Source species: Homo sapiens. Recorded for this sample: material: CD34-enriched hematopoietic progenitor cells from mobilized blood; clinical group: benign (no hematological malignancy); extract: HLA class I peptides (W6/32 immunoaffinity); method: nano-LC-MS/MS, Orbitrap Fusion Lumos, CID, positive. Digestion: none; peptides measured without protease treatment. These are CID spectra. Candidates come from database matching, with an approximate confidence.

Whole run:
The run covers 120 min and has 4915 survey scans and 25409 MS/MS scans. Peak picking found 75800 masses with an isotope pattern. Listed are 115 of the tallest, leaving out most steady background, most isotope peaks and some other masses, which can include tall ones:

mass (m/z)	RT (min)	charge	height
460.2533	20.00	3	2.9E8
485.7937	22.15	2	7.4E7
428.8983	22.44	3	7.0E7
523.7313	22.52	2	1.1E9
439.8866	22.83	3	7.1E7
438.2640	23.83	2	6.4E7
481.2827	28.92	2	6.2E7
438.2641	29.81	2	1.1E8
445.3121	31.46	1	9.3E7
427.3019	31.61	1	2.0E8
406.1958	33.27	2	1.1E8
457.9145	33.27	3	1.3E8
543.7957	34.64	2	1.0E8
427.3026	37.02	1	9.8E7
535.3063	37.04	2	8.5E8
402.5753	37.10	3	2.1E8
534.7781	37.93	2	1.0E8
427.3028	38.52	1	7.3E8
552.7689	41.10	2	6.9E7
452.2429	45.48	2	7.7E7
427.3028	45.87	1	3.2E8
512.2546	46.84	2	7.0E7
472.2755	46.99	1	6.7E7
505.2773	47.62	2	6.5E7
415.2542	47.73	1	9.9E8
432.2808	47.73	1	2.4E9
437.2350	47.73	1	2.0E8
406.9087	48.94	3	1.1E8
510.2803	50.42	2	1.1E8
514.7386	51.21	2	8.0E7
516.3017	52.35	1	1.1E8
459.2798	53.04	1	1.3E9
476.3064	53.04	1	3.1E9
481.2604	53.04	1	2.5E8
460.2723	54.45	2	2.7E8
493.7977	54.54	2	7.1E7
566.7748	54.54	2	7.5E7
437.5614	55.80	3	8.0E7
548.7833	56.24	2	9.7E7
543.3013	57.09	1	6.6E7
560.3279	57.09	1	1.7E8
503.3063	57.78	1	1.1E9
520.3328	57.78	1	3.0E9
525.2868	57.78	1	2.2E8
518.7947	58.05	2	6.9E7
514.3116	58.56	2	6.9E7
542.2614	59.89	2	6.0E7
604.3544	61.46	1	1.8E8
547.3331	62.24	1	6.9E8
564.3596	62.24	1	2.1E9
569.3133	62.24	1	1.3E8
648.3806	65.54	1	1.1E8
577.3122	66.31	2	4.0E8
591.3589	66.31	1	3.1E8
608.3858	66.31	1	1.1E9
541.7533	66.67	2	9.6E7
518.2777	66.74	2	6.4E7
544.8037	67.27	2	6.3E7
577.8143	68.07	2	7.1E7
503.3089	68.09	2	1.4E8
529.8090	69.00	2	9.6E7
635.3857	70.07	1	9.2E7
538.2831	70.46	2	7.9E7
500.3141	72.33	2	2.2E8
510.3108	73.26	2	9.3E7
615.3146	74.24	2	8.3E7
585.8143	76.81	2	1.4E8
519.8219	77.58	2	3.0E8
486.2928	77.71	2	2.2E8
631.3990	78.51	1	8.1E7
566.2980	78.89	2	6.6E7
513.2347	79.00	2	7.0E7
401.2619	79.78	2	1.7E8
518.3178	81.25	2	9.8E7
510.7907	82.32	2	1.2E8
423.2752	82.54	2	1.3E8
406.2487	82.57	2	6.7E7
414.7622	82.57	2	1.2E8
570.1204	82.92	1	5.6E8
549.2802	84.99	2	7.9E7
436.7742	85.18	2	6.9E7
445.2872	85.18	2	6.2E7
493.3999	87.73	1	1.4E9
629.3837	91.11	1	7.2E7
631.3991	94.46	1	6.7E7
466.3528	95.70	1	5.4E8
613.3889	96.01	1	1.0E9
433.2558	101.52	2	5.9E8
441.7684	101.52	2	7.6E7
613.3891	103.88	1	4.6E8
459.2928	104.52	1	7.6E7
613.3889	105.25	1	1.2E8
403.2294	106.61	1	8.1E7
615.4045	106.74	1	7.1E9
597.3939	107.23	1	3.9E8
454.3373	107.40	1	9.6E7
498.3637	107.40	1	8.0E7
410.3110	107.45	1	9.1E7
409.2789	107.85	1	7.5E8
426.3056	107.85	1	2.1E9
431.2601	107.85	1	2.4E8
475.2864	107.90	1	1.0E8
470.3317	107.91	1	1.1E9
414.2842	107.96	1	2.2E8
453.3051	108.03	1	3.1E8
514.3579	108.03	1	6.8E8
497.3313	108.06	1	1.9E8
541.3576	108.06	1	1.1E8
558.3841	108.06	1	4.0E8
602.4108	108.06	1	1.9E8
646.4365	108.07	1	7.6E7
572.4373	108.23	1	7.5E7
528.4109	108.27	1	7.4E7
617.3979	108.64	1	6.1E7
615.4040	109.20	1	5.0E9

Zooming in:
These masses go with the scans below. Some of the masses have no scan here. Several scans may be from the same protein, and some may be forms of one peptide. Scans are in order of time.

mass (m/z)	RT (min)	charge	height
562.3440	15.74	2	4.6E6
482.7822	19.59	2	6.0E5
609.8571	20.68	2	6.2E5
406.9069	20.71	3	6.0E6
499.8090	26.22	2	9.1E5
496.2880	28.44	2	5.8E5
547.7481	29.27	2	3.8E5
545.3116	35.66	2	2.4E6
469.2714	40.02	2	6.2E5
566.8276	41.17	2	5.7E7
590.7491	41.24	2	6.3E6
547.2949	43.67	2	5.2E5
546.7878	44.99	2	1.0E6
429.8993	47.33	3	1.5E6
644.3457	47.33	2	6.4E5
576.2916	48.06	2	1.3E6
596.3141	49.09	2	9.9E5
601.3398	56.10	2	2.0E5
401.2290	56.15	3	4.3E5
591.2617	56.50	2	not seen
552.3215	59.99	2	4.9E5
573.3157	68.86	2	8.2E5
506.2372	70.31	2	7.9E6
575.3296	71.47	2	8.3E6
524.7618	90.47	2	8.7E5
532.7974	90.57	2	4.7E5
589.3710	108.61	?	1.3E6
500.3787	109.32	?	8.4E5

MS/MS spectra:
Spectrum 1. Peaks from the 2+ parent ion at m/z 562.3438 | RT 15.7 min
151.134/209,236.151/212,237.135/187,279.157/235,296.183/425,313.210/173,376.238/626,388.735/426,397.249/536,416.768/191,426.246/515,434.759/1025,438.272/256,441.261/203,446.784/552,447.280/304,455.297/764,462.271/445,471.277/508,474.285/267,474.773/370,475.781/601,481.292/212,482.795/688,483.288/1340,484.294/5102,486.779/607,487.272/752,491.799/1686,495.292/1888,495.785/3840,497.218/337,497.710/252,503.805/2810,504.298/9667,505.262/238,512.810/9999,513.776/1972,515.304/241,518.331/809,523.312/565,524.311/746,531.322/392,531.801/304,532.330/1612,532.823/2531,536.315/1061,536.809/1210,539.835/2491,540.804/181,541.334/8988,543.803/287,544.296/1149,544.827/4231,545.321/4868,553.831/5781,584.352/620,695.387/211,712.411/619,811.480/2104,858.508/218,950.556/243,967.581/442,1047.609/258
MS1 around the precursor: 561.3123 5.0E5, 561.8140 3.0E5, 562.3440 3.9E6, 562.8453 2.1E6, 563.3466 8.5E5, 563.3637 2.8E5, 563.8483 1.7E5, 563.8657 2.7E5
Candidate peptides:
1) RRVQPRVNV (very high)
Identified fragments: 296.183 = b(2)-NH3, 313.210 = b(2), 388.735 = b(6)-NH3^2, 397.249 = b(6)^2, 438.272 = b(7)-NH3^2, 446.784 = b(7)^2, 475.781 = y(8)-NH3^2, 481.292 = RVQP internal, 484.294 = y(8)^2, 495.292 = b(8)-NH3^2, 503.805 = b(8)^2, 523.312 = b(4)-NH3, 553.831 = precursor-NH3^2, 584.352 = y(5), 695.387 = y(6)-NH3, 712.411 = y(6), 811.480 = y(7), 950.556 = y(8)-NH3, 967.581 = y(8)

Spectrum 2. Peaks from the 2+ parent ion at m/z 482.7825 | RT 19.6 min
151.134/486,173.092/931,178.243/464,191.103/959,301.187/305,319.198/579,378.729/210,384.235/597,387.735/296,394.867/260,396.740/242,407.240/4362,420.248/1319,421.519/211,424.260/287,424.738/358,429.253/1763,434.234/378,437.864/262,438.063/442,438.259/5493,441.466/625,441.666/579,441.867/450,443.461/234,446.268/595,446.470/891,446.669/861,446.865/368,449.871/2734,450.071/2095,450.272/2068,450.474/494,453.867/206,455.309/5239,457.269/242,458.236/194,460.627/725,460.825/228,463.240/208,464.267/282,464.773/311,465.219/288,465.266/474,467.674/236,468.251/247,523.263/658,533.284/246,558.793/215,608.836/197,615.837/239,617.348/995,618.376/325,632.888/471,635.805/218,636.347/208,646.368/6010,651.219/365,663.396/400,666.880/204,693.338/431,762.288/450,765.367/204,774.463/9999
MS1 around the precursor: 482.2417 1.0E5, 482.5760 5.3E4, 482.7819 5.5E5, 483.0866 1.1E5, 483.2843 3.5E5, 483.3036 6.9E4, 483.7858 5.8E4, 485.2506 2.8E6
Candidate peptides:
1) RFQTLKTA (low)
2) AFRASLKTA (very low)
Identified fragments for the first candidate: 173.092 = y(2)-H2O, 191.103 = y(2), 301.187 = y(3)-H2O, 319.198 = y(3), 378.729 = b(6)-H2O^2, 387.735 = b(6)^2, 429.253 = b(7)-H2O^2, 438.259 = b(7)^2, 533.284 = b(4), 618.376 = a(5), 646.368 = b(5), 774.463 = b(6)

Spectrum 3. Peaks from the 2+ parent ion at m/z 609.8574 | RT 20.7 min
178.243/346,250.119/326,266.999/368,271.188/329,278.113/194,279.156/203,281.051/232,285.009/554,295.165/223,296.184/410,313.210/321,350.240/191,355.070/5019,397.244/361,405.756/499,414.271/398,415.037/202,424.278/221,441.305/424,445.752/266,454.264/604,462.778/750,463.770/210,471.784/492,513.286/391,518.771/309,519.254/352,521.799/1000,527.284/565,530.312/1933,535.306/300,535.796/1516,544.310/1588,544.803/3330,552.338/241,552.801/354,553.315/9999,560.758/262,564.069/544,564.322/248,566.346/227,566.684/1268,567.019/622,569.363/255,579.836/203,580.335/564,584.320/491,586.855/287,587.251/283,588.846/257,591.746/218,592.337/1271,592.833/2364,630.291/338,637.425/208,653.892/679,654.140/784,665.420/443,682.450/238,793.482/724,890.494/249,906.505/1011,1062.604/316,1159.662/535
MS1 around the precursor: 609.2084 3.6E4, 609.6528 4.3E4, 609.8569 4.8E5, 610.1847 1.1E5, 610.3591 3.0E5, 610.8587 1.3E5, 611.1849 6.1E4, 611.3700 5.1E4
Candidate peptides:
1) RRKQLQNYL (very high)
Identified fragments: 295.165 = y(2), 296.184 = b(2)-NH3, 313.210 = b(2), 397.244 = b(6)-NH3^2, 405.756 = b(6)^2, 424.278 = b(3)-NH3, 441.305 = b(3), 454.264 = b(7)-NH3^2, 462.778 = b(7)^2, 519.254 = y(4)-H2O, 535.306 = b(8)-H2O^2, 535.796 = b(8)-NH3^2, 544.310 = b(8)^2, 552.338 = b(4)-NH3, 569.363 = b(4), 665.420 = b(5)-NH3, 682.450 = b(5), 793.482 = b(6)-NH3, 906.505 = y(7), 1062.604 = y(8)

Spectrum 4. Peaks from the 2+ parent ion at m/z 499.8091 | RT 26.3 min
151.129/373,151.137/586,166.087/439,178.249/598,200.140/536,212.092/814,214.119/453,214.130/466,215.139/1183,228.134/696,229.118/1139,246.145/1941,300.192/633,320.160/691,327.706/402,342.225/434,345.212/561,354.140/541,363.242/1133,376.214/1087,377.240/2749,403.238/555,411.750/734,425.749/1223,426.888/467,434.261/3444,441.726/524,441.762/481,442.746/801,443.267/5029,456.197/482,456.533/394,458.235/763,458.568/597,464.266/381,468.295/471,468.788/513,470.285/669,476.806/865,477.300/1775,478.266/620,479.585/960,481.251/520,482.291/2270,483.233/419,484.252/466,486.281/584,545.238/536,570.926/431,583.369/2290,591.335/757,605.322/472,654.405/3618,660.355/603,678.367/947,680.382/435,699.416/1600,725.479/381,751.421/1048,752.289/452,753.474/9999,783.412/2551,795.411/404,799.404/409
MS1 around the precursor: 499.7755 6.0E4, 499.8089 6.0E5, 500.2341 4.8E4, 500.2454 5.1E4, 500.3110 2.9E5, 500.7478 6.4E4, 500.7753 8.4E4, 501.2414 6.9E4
Candidate peptides:
1) GRKQLAVNL (very high)
Identified fragments: 214.119 = VN internal, 214.130 = b(2), 228.134 = y(2)-H2O, 229.118 = y(2)-NH3, 246.145 = y(2), 327.706 = b(6)^2, 342.225 = b(3), 345.212 = y(3), 377.240 = b(7)^2, 425.749 = b(8)-NH3^2, 434.261 = b(8)^2, 470.285 = b(4), 583.369 = b(5), 654.405 = b(6), 725.479 = a(7), 753.474 = b(7)

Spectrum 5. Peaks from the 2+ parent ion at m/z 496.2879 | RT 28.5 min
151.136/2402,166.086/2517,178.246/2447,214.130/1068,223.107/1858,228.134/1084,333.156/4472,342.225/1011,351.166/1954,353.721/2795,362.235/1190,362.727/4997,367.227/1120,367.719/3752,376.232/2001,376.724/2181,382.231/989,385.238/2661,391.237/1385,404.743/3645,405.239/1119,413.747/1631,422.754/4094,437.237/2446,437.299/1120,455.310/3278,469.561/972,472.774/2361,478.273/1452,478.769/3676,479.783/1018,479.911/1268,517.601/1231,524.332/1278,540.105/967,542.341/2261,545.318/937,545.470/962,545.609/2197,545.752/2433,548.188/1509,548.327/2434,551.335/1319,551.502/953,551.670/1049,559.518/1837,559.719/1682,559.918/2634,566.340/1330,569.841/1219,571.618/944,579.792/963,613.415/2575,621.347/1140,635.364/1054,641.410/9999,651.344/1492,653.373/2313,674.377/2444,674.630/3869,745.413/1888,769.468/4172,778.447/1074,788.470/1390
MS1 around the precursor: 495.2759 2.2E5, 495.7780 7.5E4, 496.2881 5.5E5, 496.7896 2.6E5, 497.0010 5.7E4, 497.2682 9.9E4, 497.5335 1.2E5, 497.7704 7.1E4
Candidate peptides:
1) GRKLSVQGF (very high)
Identified fragments: 166.086 = y(1), 214.130 = b(2), 223.107 = y(2), 333.156 = y(3)-H2O, 342.225 = b(3), 351.166 = y(3), 376.232 = b(7)-H2O^2, 376.724 = b(7)-NH3^2, 385.238 = b(7)^2, 404.743 = b(8)-H2O^2, 405.239 = b(8)-NH3^2, 413.747 = b(8)^2, 437.299 = b(4)-H2O, 455.310 = b(4), 524.332 = b(5)-H2O, 542.341 = b(5), 613.415 = a(6), 641.410 = b(6), 769.468 = b(7), 778.447 = y(7)

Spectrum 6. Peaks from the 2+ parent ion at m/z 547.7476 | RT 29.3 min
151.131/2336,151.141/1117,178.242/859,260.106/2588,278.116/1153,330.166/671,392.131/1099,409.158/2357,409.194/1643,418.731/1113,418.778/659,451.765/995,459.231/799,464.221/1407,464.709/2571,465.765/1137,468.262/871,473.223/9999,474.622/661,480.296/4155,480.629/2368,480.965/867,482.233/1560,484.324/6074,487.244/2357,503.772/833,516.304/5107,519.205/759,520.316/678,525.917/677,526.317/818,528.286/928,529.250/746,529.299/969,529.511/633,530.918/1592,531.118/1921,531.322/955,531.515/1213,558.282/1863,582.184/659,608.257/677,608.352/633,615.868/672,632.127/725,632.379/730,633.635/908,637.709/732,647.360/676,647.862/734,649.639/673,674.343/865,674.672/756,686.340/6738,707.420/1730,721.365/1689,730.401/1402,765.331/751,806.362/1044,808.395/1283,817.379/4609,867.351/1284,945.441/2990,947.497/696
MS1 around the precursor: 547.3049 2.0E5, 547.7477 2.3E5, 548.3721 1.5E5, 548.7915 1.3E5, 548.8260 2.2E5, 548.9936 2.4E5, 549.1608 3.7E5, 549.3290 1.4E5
Candidate peptides:
1) ARMQAQMQM (very high)
Identified fragments: 260.106 = y(2)-H2O, 278.116 = y(2), 392.131 = y(3)-NH3, 409.158 = y(3), 409.194 = b(7)^2, 464.221 = b(8)-H2O^2, 464.709 = b(8)-NH3^2, 473.223 = b(8)^2, 487.244 = b(4), 519.205 = y(4)-H2O, 558.282 = b(5), 608.257 = y(5), 686.340 = b(6), 817.379 = b(7), 867.351 = y(7), 945.441 = b(8)

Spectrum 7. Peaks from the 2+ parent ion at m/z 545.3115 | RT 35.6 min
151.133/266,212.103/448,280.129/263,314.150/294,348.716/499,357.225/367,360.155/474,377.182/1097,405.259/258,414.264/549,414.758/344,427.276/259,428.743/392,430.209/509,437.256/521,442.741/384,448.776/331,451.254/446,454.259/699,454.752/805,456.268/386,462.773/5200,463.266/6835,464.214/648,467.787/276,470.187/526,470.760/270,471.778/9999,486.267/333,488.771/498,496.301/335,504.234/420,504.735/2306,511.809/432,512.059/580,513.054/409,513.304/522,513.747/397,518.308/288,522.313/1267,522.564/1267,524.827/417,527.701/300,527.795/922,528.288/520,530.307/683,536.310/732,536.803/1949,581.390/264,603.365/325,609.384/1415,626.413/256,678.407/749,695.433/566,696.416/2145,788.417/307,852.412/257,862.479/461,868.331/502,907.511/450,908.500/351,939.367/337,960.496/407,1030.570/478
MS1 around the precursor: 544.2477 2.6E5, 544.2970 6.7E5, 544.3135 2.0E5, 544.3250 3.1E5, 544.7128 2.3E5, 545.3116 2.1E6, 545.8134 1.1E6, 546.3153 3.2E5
Candidate peptides:
1) RRSIISPNF (very high)
Identified fragments: 280.129 = y(2), 357.225 = b(6)^2, 360.155 = y(3)-NH3, 377.182 = y(3), 454.259 = b(8)-NH3^2, 462.773 = b(8)^2, 464.214 = y(4), 496.301 = b(4)-NH3, 536.310 = precursor-H2O^2, 536.803 = precursor-NH3^2, 609.384 = b(5)-NH3, 626.413 = b(5), 695.433 = b(6)-H2O, 696.416 = b(6)-NH3, 907.511 = b(8)-NH3

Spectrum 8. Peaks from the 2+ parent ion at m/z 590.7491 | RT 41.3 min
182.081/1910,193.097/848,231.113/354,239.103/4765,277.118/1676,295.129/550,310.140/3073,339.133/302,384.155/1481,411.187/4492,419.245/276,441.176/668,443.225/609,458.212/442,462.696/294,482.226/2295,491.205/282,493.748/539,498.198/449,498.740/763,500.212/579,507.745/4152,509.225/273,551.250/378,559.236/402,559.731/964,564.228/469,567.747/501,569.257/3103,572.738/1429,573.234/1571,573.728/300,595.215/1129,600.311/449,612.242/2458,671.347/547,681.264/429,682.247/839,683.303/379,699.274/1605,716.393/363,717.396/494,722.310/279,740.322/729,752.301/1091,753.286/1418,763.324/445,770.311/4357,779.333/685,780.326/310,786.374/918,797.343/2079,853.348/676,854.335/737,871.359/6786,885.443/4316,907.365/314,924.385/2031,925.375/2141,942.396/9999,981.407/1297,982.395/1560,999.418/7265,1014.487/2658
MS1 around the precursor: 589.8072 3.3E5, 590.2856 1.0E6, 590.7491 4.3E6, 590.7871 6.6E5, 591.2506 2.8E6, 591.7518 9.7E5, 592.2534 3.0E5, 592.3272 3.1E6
Candidate peptides:
1) YGYGGNSATAGY (very high)
Identified fragments: 182.081 = y(1), 193.097 = a(2), 239.103 = y(2), 310.140 = y(3), 384.155 = b(3), 411.187 = y(4), 441.176 = b(4), 482.226 = y(5), 498.198 = b(5), 551.250 = y(6)-H2O, 569.257 = y(6), 595.215 = b(6)-NH3, 612.242 = b(6), 681.264 = b(7)-H2O, 682.247 = b(7)-NH3, 683.303 = y(7), 699.274 = b(7), 722.310 = y(8)-H2O, 740.322 = y(8), 752.301 = b(8)-H2O, 753.286 = b(8)-NH3, 770.311 = b(8), 779.333 = y(9)-H2O, 797.343 = y(9), 853.348 = b(9)-H2O, 854.335 = b(9)-NH3, 871.359 = b(9), 924.385 = b(10)-H2O, 925.375 = b(10)-NH3, 942.396 = b(10), 981.407 = b(11)-H2O, 982.395 = b(11)-NH3, 999.418 = b(11)

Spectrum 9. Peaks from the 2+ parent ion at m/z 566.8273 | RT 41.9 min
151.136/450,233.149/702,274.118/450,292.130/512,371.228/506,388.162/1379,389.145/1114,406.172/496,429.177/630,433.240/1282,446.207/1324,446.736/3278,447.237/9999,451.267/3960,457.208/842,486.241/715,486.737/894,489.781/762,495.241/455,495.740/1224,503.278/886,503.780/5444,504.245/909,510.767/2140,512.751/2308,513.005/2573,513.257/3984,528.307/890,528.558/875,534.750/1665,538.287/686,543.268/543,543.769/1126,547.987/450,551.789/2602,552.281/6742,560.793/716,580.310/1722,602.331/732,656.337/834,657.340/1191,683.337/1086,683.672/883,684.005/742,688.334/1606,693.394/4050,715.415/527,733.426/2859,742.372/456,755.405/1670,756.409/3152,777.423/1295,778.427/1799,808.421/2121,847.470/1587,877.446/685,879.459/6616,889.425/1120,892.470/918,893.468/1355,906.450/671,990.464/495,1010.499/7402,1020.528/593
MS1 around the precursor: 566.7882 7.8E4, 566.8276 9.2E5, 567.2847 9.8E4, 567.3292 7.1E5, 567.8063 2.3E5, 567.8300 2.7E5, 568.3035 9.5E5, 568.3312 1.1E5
Candidate peptides: no confident match

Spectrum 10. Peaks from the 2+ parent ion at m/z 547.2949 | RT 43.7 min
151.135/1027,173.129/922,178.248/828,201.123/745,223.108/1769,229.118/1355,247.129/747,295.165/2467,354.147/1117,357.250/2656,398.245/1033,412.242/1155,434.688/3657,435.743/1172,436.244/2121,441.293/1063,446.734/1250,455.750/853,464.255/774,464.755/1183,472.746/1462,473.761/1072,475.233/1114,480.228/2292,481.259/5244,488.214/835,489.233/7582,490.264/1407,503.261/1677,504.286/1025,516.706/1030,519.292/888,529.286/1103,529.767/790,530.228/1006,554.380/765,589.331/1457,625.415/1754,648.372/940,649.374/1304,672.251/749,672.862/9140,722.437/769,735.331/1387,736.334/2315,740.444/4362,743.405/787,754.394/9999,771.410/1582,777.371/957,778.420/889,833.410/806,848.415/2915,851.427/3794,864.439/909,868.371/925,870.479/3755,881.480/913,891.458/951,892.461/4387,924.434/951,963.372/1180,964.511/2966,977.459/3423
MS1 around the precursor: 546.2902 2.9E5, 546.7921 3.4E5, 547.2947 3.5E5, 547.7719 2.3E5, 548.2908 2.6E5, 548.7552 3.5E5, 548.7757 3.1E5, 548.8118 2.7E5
Candidate peptides:
1) GRVKIADMGF (high)
Identified fragments: 223.108 = y(2), 354.147 = y(3), 436.244 = b(8)^2, 441.293 = b(4), 455.750 = b(9)-H2O^2, 464.755 = b(9)^2, 554.380 = b(5), 625.415 = b(6), 722.437 = b(7)-H2O, 740.444 = b(7)

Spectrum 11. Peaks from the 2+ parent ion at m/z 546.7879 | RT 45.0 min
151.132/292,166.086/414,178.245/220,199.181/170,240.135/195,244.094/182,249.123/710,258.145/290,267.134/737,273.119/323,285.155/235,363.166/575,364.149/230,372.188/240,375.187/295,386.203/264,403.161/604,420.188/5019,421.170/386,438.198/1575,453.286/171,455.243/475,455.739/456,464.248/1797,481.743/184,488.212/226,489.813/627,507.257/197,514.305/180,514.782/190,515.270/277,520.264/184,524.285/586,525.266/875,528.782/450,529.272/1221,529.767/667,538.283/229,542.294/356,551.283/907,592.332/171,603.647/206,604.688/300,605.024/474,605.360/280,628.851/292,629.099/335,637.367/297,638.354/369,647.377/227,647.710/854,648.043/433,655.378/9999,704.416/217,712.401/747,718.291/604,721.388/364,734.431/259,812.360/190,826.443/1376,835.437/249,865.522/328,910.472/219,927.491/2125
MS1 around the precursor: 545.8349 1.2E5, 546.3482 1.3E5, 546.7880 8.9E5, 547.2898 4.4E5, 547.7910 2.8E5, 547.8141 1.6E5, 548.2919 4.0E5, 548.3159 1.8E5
Candidate peptides:
1) KENGLIGNTF (very high)
Identified fragments: 166.086 = y(1), 240.135 = b(2)-H2O, 244.094 = EN internal, 249.123 = y(2)-H2O, 258.145 = b(2), 267.134 = y(2), 273.119 = GNT internal, 285.155 = NGL internal, 363.166 = y(3)-H2O, 364.149 = y(3)-NH3, 372.188 = b(3), 386.203 = IGNT internal, 420.188 = y(4)-H2O, 421.170 = y(4)-NH3, 438.198 = y(4), 455.243 = b(9)-H2O^2, 455.739 = b(9)-NH3^2, 464.248 = b(9)^2, 524.285 = b(5)-H2O, 525.266 = b(5)-NH3, 542.294 = b(5), 551.283 = y(5), 637.367 = b(6)-H2O, 638.354 = b(6)-NH3, 655.378 = b(6), 712.401 = b(7), 721.388 = y(7), 826.443 = b(8), 835.437 = y(8), 910.472 = b(9)-NH3, 927.491 = b(9)

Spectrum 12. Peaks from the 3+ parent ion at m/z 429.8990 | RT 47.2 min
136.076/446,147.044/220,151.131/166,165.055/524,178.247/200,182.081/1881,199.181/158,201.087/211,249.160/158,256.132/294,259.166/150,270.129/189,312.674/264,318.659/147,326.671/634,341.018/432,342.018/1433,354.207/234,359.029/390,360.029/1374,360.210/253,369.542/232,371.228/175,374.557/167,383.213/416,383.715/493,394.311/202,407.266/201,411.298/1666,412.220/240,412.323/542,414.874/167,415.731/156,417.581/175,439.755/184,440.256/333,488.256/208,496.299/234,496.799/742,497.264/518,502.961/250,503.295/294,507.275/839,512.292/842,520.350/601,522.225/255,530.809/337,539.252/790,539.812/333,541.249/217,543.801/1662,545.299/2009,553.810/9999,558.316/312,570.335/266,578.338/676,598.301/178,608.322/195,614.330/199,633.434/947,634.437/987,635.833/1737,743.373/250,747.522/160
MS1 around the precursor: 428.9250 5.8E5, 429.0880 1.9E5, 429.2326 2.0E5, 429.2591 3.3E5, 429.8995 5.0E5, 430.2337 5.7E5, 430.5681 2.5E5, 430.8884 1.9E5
Candidate peptides:
1) QRFLERYIY (very high)
Identified fragments: 136.076 = immonium Y, 182.081 = y(1), 415.731 = b(6)^2, 497.264 = b(7)^2, 545.299 = b(8)-NH3^2, 553.810 = b(8)^2, 614.330 = y(4), 743.373 = y(5)

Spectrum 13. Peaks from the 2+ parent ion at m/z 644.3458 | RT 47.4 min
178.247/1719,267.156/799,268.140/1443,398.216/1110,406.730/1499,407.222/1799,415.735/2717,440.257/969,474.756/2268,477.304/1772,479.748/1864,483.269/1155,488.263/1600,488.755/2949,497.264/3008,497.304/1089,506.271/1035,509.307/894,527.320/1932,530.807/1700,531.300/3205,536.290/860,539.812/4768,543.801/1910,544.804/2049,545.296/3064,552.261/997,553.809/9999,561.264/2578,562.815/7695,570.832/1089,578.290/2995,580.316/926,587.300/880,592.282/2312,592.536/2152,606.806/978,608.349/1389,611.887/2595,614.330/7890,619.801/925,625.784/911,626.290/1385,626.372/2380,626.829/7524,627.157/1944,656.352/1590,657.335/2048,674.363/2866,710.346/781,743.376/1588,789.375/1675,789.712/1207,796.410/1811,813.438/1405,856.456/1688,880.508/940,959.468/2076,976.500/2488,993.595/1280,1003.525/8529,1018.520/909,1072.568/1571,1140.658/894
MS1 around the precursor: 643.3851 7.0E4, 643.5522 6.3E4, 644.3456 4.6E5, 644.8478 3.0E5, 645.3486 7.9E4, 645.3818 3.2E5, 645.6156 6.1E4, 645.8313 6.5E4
The same neutral mass as scan 12, in a different charge state and at about the same time. Shared peaks include scan 12's b(6)^2, b(7)^2, b(8)^2, y(4) and y(5).
Candidate peptides:
1) QRFLERYIY (very high)
Identified fragments: 267.156 = b(2)-H2O, 268.140 = b(2)-NH3, 406.730 = b(6)-H2O^2, 407.222 = b(6)-NH3^2, 415.735 = b(6)^2, 488.263 = b(7)-H2O^2, 488.755 = b(7)-NH3^2, 497.264 = b(7)^2, 544.804 = b(8)-H2O^2, 545.296 = b(8)-NH3^2, 553.809 = b(8)^2, 580.316 = y(8)^2, 614.330 = y(4), 656.352 = b(5)-H2O, 657.335 = b(5)-NH3, 674.363 = b(5), 743.376 = y(5), 813.438 = b(6)-NH3, 856.456 = y(6), 976.500 = b(7)-NH3, 1003.525 = y(7)

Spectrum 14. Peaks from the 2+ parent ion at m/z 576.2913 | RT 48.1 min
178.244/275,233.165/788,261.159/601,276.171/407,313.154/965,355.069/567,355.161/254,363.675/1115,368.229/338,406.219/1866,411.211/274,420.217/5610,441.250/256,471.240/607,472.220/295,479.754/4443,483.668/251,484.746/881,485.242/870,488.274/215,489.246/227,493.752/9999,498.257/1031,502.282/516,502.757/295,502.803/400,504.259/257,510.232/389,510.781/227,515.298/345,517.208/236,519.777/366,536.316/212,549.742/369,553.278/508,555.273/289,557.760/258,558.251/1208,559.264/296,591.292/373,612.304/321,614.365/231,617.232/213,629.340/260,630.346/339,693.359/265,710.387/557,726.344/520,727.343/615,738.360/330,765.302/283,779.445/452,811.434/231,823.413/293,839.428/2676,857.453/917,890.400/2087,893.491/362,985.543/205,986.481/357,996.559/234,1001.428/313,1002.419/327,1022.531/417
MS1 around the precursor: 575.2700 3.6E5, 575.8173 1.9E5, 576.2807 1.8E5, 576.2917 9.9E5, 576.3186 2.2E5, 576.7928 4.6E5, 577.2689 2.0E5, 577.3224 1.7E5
Candidate peptides:
1) GRFHGGNLFF (very high)
Identified fragments: 233.165 = LF-CO internal, 261.159 = LF internal, 313.154 = y(2), 355.161 = b(7)-NH3^2, 363.675 = b(7)^2, 411.211 = b(8)-H2O^2, 420.217 = b(8)^2, 484.746 = b(9)-H2O^2, 485.242 = b(9)-NH3^2, 493.752 = b(9)^2, 498.257 = b(4), 612.304 = b(6), 726.344 = b(7), 811.434 = a(8), 839.428 = b(8)
Looks chimeric with: KENPLQFKF (2+, m/z 575.82): 441.250 = y(3), 710.387 = b(6), 779.445 = y(6), 857.453 = b(7), 893.491 = y(7), 985.543 = b(8), 1022.531 = y(8)

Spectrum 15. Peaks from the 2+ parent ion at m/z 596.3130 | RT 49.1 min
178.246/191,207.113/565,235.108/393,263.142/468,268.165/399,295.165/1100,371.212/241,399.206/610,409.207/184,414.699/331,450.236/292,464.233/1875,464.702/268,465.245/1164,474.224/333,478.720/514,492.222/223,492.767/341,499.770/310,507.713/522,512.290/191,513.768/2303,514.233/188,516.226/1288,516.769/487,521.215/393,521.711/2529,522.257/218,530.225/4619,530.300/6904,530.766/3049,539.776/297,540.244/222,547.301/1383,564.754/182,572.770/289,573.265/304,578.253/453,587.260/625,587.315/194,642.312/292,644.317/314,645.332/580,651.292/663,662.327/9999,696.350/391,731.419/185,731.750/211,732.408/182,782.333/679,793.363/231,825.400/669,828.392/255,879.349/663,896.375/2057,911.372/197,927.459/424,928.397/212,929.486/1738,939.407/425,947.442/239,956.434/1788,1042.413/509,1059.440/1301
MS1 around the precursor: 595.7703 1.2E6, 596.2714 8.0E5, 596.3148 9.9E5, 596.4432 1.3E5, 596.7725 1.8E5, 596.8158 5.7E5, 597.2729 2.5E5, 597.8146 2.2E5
Candidate peptides:
1) KRFDDPGLML (high)
Identified fragments: 263.142 = y(2), 268.165 = PGL internal, 399.206 = PGLM internal, 465.245 = b(8)^2, 522.257 = b(9)-NH3^2, 530.300 = y(5), 530.766 = b(9)^2, 547.301 = b(4), 587.315 = precursor-H2O^2, 644.317 = b(5)-H2O, 645.332 = y(6), 662.327 = b(5), 929.486 = b(8)
Looks chimeric with: AYMERMNYI (2+, m/z 595.77): 235.108 = b(2), 295.165 = y(2), 409.207 = y(3), 651.292 = b(5), 696.350 = y(5), 782.333 = b(6), 896.375 = b(7), 956.434 = y(7), 1059.440 = b(8)

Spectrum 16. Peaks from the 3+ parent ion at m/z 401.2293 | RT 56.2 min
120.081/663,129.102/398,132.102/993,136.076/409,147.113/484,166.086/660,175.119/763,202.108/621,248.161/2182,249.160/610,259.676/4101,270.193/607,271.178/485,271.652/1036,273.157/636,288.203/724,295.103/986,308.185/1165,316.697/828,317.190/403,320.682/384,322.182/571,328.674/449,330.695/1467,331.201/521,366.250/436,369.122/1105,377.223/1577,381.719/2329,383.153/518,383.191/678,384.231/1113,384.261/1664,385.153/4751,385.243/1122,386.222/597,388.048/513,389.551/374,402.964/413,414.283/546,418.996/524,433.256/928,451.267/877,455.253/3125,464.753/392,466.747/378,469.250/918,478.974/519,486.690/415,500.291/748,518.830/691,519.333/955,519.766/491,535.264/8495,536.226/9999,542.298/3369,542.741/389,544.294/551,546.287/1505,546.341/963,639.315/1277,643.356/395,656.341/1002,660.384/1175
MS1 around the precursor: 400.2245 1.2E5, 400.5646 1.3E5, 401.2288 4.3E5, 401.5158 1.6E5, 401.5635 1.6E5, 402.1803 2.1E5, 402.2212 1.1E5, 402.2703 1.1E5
Candidate peptides:
1) LRYLNFFTK (very high)
Identified fragments: 120.081 = immonium F, 129.102 = y(1)-H2O, 136.076 = immonium Y, 147.113 = y(1), 248.161 = y(2), 270.193 = b(2), 271.652 = y(4)^2, 322.182 = b(5)-NH3^2, 328.674 = y(5)^2, 330.695 = b(5)^2, 433.256 = b(3), 466.747 = y(7)^2, 469.250 = b(7)-NH3^2, 542.298 = y(4), 546.341 = b(4), 639.315 = y(5)-NH3, 643.356 = b(5)-NH3, 656.341 = y(5), 660.384 = b(5)

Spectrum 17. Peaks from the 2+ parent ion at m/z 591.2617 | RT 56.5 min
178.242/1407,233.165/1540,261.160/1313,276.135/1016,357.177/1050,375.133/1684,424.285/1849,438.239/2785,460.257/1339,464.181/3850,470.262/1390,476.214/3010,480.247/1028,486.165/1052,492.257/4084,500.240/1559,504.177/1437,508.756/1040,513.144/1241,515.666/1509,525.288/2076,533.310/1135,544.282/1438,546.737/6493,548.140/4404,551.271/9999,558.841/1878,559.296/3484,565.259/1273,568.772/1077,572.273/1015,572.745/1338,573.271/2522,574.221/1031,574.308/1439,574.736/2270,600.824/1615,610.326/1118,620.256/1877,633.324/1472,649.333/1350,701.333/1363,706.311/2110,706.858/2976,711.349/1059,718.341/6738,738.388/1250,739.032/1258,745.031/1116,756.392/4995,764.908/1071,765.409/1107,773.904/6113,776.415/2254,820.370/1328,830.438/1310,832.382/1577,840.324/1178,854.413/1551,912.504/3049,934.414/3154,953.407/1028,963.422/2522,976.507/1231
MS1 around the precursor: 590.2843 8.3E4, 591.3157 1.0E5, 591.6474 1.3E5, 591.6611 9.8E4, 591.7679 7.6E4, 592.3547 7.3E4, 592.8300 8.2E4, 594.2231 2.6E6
Candidate peptides:
1) FQAEIENMEA (high)
Identified fragments: 276.135 = b(2), 464.181 = y(4), 476.214 = b(4), 572.273 = b(5)-NH3, 706.311 = y(6), 718.341 = b(6), 832.382 = b(7), 963.422 = b(8)

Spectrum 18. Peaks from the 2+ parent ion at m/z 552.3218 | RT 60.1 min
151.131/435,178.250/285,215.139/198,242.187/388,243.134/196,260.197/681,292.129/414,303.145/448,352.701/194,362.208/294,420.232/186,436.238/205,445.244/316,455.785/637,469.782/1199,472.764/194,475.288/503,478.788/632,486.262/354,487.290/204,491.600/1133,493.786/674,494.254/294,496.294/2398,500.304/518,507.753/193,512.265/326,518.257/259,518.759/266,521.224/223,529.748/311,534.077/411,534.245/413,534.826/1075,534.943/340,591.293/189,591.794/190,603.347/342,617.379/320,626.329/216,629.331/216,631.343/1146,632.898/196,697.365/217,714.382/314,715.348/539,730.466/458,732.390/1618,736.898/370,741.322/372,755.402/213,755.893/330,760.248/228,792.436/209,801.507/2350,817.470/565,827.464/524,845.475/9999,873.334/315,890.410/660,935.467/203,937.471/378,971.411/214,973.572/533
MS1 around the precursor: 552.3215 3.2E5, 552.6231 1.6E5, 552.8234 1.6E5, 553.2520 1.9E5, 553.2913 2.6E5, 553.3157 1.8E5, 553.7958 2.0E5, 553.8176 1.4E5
Candidate peptides:
1) SRIFILAHF (high)
Identified fragments: 303.145 = y(2), 469.782 = b(8)^2, 617.379 = b(5), 730.466 = b(6), 801.507 = b(7)

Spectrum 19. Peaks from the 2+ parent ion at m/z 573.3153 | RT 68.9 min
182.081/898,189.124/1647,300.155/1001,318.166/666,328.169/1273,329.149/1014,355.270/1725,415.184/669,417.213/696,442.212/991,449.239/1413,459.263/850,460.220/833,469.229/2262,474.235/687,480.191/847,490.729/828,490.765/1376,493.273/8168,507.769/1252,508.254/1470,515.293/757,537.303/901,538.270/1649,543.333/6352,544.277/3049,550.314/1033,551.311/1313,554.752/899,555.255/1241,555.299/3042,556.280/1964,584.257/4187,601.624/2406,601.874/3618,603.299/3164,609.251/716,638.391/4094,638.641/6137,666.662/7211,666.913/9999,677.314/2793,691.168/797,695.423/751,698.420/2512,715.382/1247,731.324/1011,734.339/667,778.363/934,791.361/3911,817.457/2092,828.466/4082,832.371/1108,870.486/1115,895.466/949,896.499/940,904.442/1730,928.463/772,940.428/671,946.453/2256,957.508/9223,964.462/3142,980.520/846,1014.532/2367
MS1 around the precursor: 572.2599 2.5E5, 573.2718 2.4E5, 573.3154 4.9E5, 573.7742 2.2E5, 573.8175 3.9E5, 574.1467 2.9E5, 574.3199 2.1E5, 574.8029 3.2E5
Candidate peptides:
1) KLLGMGDIEGL (very high)
Identified fragments: 189.124 = y(2), 300.155 = y(3)-H2O, 318.166 = y(3), 355.270 = b(3), 415.184 = GDIE internal, 507.769 = b(10)^2, 543.333 = b(5), 603.299 = y(6), 715.382 = b(7), 734.339 = y(7), 791.361 = y(8), 828.466 = b(8), 904.442 = y(9), 957.508 = b(9), 1014.532 = b(10)

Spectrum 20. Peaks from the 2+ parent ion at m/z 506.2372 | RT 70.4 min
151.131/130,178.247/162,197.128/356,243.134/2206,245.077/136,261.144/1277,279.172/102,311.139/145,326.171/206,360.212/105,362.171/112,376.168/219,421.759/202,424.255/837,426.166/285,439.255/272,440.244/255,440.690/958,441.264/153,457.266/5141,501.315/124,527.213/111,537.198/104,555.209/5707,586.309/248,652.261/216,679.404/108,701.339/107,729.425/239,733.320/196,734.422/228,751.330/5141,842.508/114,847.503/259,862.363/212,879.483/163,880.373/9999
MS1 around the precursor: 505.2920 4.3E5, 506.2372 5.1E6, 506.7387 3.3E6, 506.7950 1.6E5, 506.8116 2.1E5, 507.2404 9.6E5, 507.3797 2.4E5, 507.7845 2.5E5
Candidate peptides:
1) YFDEPVEL (very high)
Identified fragments: 197.128 = PV internal, 243.134 = y(2)-H2O, 245.077 = DE internal, 261.144 = y(2), 311.139 = b(2), 326.171 = EPV internal, 360.212 = y(3), 426.166 = b(3), 439.255 = y(4)-H2O, 457.266 = y(4), 527.213 = a(4), 537.198 = b(4)-H2O, 555.209 = b(4), 586.309 = y(5), 652.261 = b(5), 701.339 = y(6), 733.320 = b(6)-H2O, 751.330 = b(6), 862.363 = b(7)-H2O, 880.373 = b(7)

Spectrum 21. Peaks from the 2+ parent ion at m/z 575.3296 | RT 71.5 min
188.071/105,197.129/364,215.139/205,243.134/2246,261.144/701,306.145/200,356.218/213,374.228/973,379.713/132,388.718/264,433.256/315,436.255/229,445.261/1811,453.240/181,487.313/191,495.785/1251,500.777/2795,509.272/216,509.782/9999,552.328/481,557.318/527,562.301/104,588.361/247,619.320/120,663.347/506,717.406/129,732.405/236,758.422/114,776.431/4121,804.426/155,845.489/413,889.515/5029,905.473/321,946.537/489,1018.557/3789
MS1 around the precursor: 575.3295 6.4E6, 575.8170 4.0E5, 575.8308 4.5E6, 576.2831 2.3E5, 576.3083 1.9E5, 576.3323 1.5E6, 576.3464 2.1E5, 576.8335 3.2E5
Candidate peptides:
1) RYLETILEI (very high)
Identified fragments: 197.129 = TI-H2O internal, 215.139 = TI internal, 243.134 = y(2)-H2O, 261.144 = y(2), 356.218 = y(3)-H2O, 374.228 = y(3), 379.713 = b(6)-H2O^2, 388.718 = b(6)^2, 433.256 = b(3), 436.255 = b(7)-H2O^2, 445.261 = b(7)^2, 487.313 = y(4), 500.777 = b(8)-H2O^2, 509.782 = b(8)^2, 562.301 = b(4), 588.361 = y(5), 663.347 = b(5), 717.406 = y(6), 758.422 = b(6)-H2O, 776.431 = b(6), 889.515 = b(7), 1018.557 = b(8)
Looks chimeric with: RYAVEILTW (2+, m/z 575.82): 306.145 = y(2), 619.320 = b(5), 732.405 = b(6), 845.489 = b(7), 946.537 = b(8)

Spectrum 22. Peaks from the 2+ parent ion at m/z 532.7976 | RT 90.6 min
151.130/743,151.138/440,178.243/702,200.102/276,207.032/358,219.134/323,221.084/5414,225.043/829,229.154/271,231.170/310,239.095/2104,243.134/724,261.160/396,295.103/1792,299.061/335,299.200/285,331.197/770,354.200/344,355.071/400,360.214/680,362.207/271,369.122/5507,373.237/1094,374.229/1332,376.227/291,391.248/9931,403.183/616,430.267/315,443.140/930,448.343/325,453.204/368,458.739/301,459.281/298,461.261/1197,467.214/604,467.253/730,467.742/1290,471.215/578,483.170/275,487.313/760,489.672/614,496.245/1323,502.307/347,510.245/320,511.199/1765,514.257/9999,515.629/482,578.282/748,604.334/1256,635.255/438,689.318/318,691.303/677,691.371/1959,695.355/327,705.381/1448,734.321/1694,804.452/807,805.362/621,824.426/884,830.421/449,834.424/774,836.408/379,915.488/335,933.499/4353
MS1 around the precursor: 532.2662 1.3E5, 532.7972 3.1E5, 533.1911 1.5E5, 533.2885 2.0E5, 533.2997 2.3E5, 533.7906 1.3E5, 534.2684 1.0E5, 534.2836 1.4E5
Candidate peptides:
1) FLTELTEVL (high)
Identified fragments: 231.170 = y(2), 261.160 = b(2), 360.214 = y(3), 362.207 = b(3), 461.261 = y(4), 604.334 = b(5), 705.381 = b(6), 834.424 = b(7), 915.488 = b(8)-H2O, 933.499 = b(8)

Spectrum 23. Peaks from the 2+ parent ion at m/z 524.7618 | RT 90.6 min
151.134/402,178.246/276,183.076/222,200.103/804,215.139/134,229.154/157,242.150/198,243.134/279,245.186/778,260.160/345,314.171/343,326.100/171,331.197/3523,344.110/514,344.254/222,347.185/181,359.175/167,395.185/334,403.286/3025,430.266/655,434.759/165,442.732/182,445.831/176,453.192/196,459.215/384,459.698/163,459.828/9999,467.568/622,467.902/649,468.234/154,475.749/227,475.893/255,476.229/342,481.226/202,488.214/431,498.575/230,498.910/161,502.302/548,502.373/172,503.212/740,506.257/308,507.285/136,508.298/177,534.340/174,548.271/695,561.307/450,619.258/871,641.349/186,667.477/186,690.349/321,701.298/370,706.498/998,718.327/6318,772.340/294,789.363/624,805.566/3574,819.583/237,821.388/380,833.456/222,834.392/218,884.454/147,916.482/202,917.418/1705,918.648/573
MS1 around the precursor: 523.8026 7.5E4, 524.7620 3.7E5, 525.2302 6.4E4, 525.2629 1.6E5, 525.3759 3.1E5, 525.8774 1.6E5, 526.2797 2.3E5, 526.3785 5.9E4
Candidate peptides:
1) NLMEMVAQL (very high)
Identified fragments: 242.150 = y(2)-H2O, 243.134 = y(2)-NH3, 260.160 = y(2), 314.171 = y(3)-NH3, 331.197 = y(3), 359.175 = b(3), 430.266 = y(4), 488.214 = b(4), 561.307 = y(5), 619.258 = b(5), 690.349 = y(6), 701.298 = b(6)-NH3, 718.327 = b(6), 772.340 = b(7)-NH3, 789.363 = b(7), 821.388 = y(7), 917.418 = b(8)
Looks chimeric with: RLIPIIVLL (2+, m/z 525.38): 245.186 = y(2), 344.254 = y(3), 667.477 = y(6), 706.498 = b(6), 805.566 = b(7), 918.648 = b(8)

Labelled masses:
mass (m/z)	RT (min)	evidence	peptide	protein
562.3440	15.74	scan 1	RRVQPRVNV	HLA-DPB1
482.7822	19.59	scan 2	RFQTLKTA (uncertain)	-
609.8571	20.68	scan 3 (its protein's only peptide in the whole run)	RRKQLQNYL	SNX29 (rests on one peptide)
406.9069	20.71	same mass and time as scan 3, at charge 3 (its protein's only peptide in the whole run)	RRKQLQNYL	SNX29 (rests on one peptide)
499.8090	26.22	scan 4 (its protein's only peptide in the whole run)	GRKQLAVNL	METTL25B (rests on one peptide)
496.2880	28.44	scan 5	GRKLSVQGF	IP6K2
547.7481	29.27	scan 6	ARMQAQMQM	SEPTIN2
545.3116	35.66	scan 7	RRSIISPNF	DUSP1 (or a close relative)
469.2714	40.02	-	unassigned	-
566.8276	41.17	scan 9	unassigned	-
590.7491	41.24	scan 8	YGYGGNSATAGY	ILF3
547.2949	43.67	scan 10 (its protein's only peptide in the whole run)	GRVKIADMGF	CDK8 (or a close relative) (rests on one peptide)
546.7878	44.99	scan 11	KENGLIGNTF	TCN1
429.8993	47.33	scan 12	QRFLERYIY	HLA-DPB1
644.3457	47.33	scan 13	QRFLERYIY	HLA-DPB1
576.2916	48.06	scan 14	GRFHGGNLFF	GFER
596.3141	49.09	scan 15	KRFDDPGLML	XRCC6
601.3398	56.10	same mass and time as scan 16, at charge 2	LRYLNFFTK	PCNA
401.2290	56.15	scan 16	LRYLNFFTK	PCNA
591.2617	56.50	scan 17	FQAEIENMEA	TCN1
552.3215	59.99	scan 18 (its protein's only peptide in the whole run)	SRIFILAHF	G6PC3 (rests on one peptide)
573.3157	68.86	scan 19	KLLGMGDIEGL	SRP54
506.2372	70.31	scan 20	YFDEPVEL	ARFGAP3
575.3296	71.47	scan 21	RYLETILEI	NAIP
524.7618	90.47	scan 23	NLMEMVAQL	CHD7
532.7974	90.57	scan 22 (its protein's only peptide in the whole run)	FLTELTEVL	STEAP4 (rests on one peptide)
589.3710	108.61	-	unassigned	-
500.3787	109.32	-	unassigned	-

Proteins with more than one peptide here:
- Scans 1, 12 and 13: 2 peptides of HLA class II histocompatibility antigen, DP beta 1 chain (HLA-DPB1, P04440). These scans cover residues 51-59 and 120-128 of its 258 residues.
- Scans 11 and 17: 2 peptides of Transcobalamin-1 (TCN1, P20061). These scans cover residues 126-135 and 233-242 of its 433 residues.